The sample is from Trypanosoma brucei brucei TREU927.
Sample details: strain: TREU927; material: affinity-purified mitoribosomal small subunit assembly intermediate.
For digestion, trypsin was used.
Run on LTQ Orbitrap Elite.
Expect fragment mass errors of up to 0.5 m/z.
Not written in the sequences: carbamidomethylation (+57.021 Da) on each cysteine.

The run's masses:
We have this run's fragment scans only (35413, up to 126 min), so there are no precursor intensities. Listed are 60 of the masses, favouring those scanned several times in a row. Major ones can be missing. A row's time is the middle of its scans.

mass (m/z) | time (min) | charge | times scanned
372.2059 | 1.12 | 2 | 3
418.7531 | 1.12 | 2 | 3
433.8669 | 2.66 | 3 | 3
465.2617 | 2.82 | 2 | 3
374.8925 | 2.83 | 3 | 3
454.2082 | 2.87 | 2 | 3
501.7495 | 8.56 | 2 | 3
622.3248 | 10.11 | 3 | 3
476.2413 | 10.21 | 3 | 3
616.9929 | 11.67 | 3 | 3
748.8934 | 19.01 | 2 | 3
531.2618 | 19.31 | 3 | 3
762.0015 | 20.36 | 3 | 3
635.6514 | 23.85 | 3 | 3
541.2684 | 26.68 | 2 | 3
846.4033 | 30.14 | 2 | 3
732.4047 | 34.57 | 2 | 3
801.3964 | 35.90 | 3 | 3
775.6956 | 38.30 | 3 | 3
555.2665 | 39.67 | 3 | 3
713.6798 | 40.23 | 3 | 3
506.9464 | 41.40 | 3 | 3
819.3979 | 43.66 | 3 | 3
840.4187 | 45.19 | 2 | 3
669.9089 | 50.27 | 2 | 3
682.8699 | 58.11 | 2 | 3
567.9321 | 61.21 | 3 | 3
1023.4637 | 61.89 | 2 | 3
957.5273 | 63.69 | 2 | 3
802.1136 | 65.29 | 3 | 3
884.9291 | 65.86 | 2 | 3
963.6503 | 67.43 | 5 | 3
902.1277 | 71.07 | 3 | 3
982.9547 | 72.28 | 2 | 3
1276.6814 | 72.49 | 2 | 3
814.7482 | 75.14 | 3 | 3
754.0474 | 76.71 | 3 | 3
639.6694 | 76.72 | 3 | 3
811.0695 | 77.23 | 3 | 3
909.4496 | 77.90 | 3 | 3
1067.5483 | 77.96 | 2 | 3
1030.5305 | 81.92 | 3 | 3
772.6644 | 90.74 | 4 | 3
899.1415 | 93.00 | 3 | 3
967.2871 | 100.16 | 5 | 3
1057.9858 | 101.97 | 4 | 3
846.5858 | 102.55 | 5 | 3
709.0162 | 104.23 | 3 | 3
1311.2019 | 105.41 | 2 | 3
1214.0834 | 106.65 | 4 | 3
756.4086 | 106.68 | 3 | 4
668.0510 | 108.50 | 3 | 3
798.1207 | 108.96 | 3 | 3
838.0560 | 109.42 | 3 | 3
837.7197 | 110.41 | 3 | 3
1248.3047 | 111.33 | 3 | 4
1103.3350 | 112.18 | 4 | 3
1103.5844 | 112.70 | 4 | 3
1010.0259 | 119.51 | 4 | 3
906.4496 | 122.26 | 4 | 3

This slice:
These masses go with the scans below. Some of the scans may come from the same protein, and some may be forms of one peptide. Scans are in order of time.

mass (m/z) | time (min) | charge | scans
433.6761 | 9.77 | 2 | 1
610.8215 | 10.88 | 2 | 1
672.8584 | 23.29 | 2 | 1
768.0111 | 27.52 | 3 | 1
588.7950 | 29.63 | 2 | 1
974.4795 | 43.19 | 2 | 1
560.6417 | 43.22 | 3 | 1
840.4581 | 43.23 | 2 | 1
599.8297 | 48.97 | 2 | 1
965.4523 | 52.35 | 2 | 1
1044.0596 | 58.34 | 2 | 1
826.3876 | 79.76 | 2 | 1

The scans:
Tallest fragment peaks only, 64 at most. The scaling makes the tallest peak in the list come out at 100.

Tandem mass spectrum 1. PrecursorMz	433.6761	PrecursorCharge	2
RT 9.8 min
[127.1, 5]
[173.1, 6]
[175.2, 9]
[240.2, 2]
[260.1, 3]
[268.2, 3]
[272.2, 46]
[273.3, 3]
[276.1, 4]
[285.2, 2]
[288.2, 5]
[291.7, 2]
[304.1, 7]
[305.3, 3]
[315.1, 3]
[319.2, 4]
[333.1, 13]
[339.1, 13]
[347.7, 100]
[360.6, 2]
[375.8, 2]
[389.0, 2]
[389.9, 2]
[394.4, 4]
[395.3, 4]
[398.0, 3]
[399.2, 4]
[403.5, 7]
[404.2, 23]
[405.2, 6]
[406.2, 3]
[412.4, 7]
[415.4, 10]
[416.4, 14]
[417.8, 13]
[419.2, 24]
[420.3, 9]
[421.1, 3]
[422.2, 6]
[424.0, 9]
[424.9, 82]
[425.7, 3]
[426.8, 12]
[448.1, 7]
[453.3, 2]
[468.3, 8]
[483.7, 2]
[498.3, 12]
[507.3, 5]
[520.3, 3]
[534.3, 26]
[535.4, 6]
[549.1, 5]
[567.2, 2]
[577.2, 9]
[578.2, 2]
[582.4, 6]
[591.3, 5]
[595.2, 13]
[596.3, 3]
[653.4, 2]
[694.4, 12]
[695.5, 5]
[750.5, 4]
Ion assignments: b2 173.1 | y1 175.2 | y2 272.2 | b3-H2O 315.1 | b3 333.1 | y5^2 347.7 | y3 419.2 | y3 iso1 420.3 | precursor-H2O^2 424.9 | b4 448.1 | y4 534.3 | y4 iso1 535.4 | a5 567.2 | b5-H2O 577.2 | b5-H2O iso1 578.2 | b5 595.2 | b5 iso1 596.3 | y5 694.4 | y5 iso1 695.5
Call: GDCDFPR
Match confidence: high
From: Uncharacterized protein (Tb05.45E22.590, Q57Z20)

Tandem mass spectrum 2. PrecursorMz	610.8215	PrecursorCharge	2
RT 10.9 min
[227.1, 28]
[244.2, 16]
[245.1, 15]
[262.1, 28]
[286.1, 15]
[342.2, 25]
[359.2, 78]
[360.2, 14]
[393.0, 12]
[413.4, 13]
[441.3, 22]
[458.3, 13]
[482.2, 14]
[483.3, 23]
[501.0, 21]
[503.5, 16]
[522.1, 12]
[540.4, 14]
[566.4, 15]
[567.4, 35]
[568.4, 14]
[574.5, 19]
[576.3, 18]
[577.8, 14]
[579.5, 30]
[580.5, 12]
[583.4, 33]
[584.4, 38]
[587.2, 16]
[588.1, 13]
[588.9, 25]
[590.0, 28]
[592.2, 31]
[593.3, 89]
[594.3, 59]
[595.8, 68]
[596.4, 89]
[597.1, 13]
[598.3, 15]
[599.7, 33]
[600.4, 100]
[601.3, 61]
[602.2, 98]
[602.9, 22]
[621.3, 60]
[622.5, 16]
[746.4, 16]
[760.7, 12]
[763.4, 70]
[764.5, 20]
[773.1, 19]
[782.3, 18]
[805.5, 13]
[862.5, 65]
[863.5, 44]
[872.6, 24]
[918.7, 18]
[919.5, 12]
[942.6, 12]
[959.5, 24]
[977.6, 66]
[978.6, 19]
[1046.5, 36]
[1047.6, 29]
Ion assignments: b2-NH3 227.1 | b2 244.2 | y2-NH3 286.1 | b3-NH3 342.2 | b3 359.2 | b3 iso1 360.2 | b4 458.3 | y9^2 567.4 | y5 600.4 | b5 621.3 | y6-NH3 746.4 | y6 763.4 | y6 iso1 764.5 | b7 805.5 | y7 862.5 | y7 iso1 863.5 | y8-H2O 959.5 | y8 977.6 | y8 iso1 978.6 | b9 1046.5 | b9 iso1 1047.6
Call: SRDVYPSIQR
Match confidence: high
From: Uncharacterized protein (Tb05.45E22.590, Q57Z20)

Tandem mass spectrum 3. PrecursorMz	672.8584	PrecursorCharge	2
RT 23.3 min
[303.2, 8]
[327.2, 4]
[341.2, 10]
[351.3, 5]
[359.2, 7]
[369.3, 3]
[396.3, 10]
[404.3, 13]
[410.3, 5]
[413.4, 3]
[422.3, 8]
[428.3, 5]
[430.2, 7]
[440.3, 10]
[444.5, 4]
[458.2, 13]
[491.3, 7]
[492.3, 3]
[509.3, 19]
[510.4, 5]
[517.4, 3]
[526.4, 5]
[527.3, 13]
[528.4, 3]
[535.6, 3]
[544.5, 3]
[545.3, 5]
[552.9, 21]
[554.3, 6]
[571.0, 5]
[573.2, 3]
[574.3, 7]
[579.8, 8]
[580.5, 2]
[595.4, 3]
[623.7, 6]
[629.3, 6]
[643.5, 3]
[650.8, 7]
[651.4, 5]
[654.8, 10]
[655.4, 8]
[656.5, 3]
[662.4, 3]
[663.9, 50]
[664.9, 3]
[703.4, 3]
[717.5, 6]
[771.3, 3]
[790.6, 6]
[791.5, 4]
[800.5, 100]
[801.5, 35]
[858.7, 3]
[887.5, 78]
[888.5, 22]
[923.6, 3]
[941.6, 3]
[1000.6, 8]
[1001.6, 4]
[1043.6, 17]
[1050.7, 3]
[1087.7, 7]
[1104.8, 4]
Ion assignments: b4-H2O 327.2 | y3 404.3 | b5-H2O 440.3 | b5 458.2 | y4 517.4 | b6-H2O 527.3 | b6-H2O iso1 528.4 | b6 545.3 | y11^2 579.8 | precursor-H2O^2 663.9 | y6 703.4 | y7 800.5 | y7 iso1 801.5 | y8 887.5 | y8 iso1 888.5 | b10-H2O 923.6 | b10 941.6 | y9 1000.6 | y9 iso1 1001.6 | y10 1087.7
Call: VSASLSPEGIQTR
Match confidence: high
From: Uncharacterized protein (Tb05.45E22.590, Q57Z20)

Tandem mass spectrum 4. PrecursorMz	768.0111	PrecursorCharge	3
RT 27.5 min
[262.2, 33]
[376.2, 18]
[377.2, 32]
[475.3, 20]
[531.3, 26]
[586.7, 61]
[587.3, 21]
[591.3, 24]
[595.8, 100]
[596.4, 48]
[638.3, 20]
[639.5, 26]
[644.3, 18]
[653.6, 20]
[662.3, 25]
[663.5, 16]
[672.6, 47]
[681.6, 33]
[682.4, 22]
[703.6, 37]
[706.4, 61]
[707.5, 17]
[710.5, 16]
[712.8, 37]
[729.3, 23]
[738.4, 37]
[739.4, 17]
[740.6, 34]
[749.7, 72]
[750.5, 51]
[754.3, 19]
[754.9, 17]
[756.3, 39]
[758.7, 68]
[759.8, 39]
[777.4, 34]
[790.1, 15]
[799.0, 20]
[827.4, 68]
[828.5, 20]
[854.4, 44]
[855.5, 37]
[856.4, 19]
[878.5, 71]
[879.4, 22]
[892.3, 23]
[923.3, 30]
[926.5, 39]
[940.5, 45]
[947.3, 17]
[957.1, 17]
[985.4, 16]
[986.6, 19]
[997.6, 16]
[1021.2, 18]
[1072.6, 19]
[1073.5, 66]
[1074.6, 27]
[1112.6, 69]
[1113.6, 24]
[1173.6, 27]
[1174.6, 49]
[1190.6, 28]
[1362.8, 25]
Ion assignments: y2 262.2 | y9^2 475.3 | y5 591.3 | y12^2 595.8 | y13-H2O^2 644.3 | y13^2 653.6 | y14^2 681.6 | y6 706.4 | y6 iso1 707.5 | b14^2 712.8 | y15^2 738.4 | y7 777.4 | b16-H2O^2 790.1 | b16^2 799.0 | b7 827.4 | b7 iso1 828.5 | y8 878.5 | y8 iso1 879.4 | b18^2 892.3 | b8 940.5 | b9 997.6 | b20^2 1021.2 | b10 1112.6 | b10 iso1 1113.6 | y12-NH3 1173.6 | y12 1190.6
Call: THLDTCVIGDPSGATADAEESR
Match confidence: high
From: Uncharacterized protein (Tb05.45E22.590, Q57Z20)

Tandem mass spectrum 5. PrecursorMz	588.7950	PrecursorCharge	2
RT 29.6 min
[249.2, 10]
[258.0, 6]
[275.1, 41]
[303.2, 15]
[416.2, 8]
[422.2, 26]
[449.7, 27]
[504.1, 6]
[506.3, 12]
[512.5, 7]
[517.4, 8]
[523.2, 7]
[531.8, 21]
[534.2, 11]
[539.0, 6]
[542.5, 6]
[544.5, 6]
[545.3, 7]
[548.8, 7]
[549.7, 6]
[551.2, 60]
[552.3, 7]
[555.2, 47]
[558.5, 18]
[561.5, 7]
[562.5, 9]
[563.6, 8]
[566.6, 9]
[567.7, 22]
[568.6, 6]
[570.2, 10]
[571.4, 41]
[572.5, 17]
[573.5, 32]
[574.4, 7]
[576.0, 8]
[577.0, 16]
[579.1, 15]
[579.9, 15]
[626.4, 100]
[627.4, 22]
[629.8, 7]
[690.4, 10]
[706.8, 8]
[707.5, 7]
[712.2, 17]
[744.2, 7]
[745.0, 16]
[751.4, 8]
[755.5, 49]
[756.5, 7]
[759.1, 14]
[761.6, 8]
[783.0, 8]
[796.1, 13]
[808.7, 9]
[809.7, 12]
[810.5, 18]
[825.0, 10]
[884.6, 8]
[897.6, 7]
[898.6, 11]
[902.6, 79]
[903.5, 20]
Ion assignments: b2-NH3 258.0 | b2 275.1 | y2 303.2 | y3 416.2 | b3 422.2 | y8^2 531.8 | b4-NH3 534.2 | b4 551.2 | b4 iso1 552.3 | precursor-H2O^2 579.9 | y5 626.4 | y5 iso1 627.4 | y6 755.5 | y6 iso1 756.5 | y7-H2O 884.6 | y7 902.6 | y7 iso1 903.5
Call: NCFEPIIQR
Match confidence: high
From: Uncharacterized protein (Tb05.45E22.590, Q57Z20)

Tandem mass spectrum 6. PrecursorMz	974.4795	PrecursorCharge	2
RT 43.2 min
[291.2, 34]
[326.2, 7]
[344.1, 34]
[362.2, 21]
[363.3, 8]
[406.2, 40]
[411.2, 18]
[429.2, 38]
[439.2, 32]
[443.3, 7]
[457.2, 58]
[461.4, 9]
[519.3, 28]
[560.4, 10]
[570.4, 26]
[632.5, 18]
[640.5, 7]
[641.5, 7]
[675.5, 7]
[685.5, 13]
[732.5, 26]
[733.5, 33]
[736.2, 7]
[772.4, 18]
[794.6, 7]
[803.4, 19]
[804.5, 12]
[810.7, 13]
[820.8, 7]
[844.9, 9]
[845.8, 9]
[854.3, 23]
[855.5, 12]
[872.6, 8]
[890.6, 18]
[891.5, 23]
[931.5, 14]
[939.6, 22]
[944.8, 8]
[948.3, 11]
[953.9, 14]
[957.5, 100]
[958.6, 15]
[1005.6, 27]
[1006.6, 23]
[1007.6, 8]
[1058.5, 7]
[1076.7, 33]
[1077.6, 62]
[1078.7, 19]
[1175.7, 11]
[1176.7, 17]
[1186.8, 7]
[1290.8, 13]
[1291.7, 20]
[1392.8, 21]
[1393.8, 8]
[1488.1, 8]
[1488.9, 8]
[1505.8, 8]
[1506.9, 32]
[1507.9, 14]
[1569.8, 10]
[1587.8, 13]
Ion assignments: y3 362.2 | y4 461.4 | y5 560.4 | b6-H2O 640.5 | b6-NH3 641.5 | y6 675.5 | y7 732.5 | y8 803.4 | y8 iso1 804.5 | y9 890.6 | y10 1005.6 | y11 1076.7 | y12 1175.7 | y15 1505.8 | b16-NH3 1569.8
Call: ELSINTDVADSAGDVVSQK
Match confidence: high
From: Uncharacterized protein (Tb05.45E22.590, Q57Z20)

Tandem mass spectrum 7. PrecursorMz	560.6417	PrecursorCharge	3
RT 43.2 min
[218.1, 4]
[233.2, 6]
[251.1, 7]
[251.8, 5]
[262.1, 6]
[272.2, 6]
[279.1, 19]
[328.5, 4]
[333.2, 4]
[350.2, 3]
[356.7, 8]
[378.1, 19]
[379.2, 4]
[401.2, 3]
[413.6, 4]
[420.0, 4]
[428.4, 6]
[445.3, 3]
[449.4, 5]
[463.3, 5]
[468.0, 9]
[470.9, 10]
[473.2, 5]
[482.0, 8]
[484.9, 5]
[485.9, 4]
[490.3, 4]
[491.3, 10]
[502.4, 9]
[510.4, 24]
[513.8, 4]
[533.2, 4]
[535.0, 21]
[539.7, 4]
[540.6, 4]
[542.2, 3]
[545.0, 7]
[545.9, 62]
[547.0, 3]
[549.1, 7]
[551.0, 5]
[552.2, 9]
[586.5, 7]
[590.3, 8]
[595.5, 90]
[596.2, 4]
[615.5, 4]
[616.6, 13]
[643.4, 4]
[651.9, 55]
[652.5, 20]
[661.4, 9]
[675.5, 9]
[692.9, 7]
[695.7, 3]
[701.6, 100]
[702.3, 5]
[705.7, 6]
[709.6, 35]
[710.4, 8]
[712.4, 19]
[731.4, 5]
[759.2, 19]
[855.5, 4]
Ion assignments: y2 272.2 | b2 279.1 | a3 350.2 | b3 378.1 | b3 iso1 379.2 | y3 401.2 | y13^3 468.0 | y8^2 482.0 | b4 491.3 | y4 502.4 | y9^2 510.4 | y10^2 545.9 | b5 590.3 | y11^2 595.5 | y5 615.5 | y12^2 651.9 | b6 661.4 | y13^2 701.6 | y6 712.4 | y14^2 759.2 | b8 855.5
Call: YDVLVAGHLPLTEPR
Match confidence: high
From: Uncharacterized protein (Tb05.45E22.590, Q57Z20)

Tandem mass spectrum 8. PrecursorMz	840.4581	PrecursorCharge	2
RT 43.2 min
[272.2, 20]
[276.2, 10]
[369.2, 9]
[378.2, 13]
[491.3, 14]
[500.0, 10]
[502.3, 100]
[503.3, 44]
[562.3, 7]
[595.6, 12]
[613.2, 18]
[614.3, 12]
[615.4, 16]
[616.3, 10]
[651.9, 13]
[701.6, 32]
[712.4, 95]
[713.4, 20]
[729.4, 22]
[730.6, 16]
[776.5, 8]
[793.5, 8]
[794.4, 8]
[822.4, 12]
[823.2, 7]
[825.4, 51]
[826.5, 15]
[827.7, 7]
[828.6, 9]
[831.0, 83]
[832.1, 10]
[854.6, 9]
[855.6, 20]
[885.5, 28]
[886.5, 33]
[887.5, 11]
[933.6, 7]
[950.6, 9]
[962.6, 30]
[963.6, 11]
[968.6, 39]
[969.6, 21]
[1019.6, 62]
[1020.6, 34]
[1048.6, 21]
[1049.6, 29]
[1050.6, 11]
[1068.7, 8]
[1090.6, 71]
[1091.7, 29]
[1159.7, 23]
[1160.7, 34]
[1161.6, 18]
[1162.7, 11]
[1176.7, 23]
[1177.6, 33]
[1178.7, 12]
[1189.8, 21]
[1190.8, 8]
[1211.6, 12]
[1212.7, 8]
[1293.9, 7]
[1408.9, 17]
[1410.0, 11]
Same neutral mass as scan 7, at another charge and at about the same time. Recurring here: scan 7's b8, y2, y4, y5, y6, y11^2, y12^2 and y13^2.
Ion assignments: y2 272.2 | b3 378.2 | b4 491.3 | y4 502.3 | y4 iso1 503.3 | a5 562.3 | y11^2 595.6 | y5 615.4 | y12^2 651.9 | y13^2 701.6 | y6 712.4 | y6 iso1 713.4 | y7 825.4 | y7 iso1 826.5 | precursor-H2O^2 831.0 | b8 855.6 | b9-H2O 950.6 | y8 962.6 | y8 iso1 963.6 | b9 968.6 | b9 iso1 969.6 | y9 1019.6 | y9 iso1 1020.6 | y10 1090.6 | y10 iso1 1091.7 | b11-H2O 1160.7 | b11-H2O iso1 1161.6 | y11 1189.8 | y11 iso1 1190.8 | b13 1408.9 | b13 iso1 1410.0
Call: YDVLVAGHLPLTEPR
Match confidence: high
From: Uncharacterized protein (Tb05.45E22.590, Q57Z20)

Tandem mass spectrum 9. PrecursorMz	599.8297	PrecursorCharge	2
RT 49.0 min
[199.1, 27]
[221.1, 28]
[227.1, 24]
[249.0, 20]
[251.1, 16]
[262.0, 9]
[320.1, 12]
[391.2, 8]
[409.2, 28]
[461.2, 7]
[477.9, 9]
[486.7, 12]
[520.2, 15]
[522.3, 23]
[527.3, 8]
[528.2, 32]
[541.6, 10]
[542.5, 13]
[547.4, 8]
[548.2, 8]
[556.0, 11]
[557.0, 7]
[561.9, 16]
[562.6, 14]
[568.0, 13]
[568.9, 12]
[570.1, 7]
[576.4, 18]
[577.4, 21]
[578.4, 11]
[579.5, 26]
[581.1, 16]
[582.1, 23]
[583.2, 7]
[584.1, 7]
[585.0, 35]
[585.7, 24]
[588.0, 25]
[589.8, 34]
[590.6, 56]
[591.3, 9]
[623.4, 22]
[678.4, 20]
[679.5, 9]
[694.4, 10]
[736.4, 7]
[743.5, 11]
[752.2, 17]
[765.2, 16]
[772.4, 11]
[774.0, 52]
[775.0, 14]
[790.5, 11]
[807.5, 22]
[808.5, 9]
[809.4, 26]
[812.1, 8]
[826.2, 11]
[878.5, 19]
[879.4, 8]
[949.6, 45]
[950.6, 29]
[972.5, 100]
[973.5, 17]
Ion assignments: a2 199.1 | b2 227.1 | y3-H2O 391.2 | y3 409.2 | y8^2 486.7 | y4 522.3 | b5 576.4 | precursor-H2O^2 590.6 | y5 623.4 | y6 694.4 | b7-H2O 772.4 | b7 790.5 | y7 809.4 | y8 972.5 | y8 iso1 973.5
Call: LLYDATIFSR
Match confidence: fairly high
From: Uncharacterized protein (Tb05.45E22.590, Q57Z20)

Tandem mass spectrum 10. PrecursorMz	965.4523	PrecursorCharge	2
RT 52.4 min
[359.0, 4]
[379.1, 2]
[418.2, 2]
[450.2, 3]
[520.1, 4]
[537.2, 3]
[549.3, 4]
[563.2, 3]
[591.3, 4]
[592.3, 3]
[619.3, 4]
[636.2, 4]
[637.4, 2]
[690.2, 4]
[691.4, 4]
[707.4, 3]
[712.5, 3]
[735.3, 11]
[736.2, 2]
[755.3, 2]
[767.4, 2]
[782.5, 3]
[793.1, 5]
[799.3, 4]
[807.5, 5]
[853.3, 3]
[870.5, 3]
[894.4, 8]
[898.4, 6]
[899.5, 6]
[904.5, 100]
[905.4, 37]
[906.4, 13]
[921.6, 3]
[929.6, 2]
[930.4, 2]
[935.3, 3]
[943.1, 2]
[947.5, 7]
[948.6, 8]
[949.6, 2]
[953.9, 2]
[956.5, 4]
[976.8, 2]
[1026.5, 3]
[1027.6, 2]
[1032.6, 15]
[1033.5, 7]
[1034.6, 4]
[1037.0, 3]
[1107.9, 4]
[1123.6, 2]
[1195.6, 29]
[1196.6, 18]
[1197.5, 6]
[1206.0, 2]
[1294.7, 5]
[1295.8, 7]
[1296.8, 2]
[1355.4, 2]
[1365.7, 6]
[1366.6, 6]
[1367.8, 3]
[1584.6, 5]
Ion assignments: b3 418.2 | a4 537.2 | y4 563.2 | b5 636.2 | b5 iso1 637.4 | a6 707.4 | b6 735.3 | b6 iso1 736.2 | y6 807.5 | b7 898.4 | y7 904.5 | y7 iso1 905.4 | precursor-H2O^2 956.5 | b8 1026.5 | b8 iso1 1027.6 | y8 1032.6 | y8 iso1 1033.5 | b9 1123.6 | y9 1195.6 | y9 iso1 1196.6 | y10 1294.7 | y11 1365.7 | y11 iso1 1366.6
Call: WCAFAVYKPPFCPMR
Match confidence: high
From: Uncharacterized protein (Tb05.45E22.590, Q57Z20)

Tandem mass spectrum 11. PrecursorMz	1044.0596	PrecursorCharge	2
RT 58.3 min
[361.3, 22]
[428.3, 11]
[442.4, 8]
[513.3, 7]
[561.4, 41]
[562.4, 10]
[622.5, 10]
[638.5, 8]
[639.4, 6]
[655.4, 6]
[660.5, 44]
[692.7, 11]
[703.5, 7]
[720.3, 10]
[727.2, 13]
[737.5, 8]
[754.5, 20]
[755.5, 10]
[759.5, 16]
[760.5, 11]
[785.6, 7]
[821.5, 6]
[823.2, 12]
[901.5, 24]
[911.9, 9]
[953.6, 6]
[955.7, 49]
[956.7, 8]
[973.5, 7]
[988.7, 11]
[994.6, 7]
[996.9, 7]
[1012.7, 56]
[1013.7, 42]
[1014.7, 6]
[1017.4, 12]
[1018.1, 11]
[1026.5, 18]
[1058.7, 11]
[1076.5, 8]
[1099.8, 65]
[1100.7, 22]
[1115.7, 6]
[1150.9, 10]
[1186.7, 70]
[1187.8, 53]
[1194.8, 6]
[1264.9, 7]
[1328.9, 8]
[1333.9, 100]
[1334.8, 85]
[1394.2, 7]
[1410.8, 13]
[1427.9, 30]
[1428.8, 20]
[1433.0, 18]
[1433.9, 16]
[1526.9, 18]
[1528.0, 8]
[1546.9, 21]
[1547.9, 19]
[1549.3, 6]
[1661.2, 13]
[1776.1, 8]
Ion assignments: y3 361.3 | b4 428.3 | y4-H2O 442.4 | a5 513.3 | y5 561.4 | y5 iso1 562.4 | b6-NH3 638.5 | b6 655.4 | y6 660.5 | b7-NH3 737.5 | b7 754.5 | b7 iso1 755.5 | y7 759.5 | y16-H2O^2 821.5 | b8 901.5 | y9 955.7 | y9 iso1 956.7 | b9 988.7 | y10 1012.7 | y10 iso1 1013.7 | b10-NH3 1058.7 | y11 1099.8 | y11 iso1 1100.7 | b11-NH3 1115.7 | y12 1186.7 | y12 iso1 1187.8 | b13 1328.9 | y13 1333.9 | y13 iso1 1334.8 | b14-NH3 1410.8 | b14 1427.9 | b14 iso1 1428.8 | y14 1433.0 | y14 iso1 1433.9 | b15 1526.9 | b15 iso1 1528.0 | y15 1546.9 | y15 iso1 1547.9
Call: VVNDINVFSSGPVVVTVADR
Match confidence: high
From: Uncharacterized protein (Tb05.45E22.590, Q57Z20)

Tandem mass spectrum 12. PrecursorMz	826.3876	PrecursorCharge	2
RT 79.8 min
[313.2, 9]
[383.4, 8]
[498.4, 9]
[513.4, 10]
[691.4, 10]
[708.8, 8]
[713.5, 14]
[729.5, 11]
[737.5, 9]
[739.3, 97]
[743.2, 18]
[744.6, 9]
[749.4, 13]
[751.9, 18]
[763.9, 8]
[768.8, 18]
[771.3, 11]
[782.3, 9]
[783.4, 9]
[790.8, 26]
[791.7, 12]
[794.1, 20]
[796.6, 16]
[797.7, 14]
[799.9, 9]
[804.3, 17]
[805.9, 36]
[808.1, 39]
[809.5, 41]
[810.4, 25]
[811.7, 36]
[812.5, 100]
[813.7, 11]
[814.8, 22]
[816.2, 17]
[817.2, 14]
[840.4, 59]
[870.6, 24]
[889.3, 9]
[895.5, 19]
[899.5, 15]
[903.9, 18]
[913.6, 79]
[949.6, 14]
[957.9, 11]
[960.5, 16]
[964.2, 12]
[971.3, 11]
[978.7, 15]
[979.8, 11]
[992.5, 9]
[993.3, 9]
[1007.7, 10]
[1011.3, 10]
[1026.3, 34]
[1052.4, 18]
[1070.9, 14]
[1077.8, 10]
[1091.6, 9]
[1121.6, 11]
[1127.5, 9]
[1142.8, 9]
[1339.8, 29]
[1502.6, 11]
Ion assignments: y2 313.2 | b4 383.4 | b5 498.4 | y4 513.4 | y6 739.3 | b8 812.5 | y7 840.4 | b9-H2O 895.5 | b9 913.6 | b10-H2O 992.5 | y8 1026.3 | b11-H2O 1121.6 | b13 1339.8 | b14 1502.6
Call: VGLLDGAWTPEAEYM
Match confidence: high
From: Uncharacterized protein (Tb05.45E22.590, Q57Z20)

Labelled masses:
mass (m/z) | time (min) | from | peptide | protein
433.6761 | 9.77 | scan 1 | GDCDFPR | Tb05.45E22.590
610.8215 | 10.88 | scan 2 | SRDVYPSIQR | Tb05.45E22.590
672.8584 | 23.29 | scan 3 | VSASLSPEGIQTR | Tb05.45E22.590
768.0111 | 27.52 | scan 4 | THLDTCVIGDPSGATADAEESR | Tb05.45E22.590
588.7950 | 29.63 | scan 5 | NCFEPIIQR | Tb05.45E22.590
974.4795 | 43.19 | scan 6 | ELSINTDVADSAGDVVSQK | Tb05.45E22.590
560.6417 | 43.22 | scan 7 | YDVLVAGHLPLTEPR | Tb05.45E22.590
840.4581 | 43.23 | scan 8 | YDVLVAGHLPLTEPR | Tb05.45E22.590
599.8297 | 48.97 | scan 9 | LLYDATIFSR | Tb05.45E22.590
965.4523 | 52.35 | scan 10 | WCAFAVYKPPFCPMR | Tb05.45E22.590
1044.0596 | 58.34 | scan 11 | VVNDINVFSSGPVVVTVADR | Tb05.45E22.590
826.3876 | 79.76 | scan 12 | VGLLDGAWTPEAEYM | Tb05.45E22.590

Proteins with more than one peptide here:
- Scans 1, 2, 3, 4, 5, 6, 7, 8, 9, 10, 11 and 12: 11 peptides of Uncharacterized protein (Tb05.45E22.590, Q57Z20). These scans cover residues 32-44, 59-83, 106-115, 126-145, 159-173, 255-276, 289-295, 302-320, 328-336 and 347-361 of its 361 residues.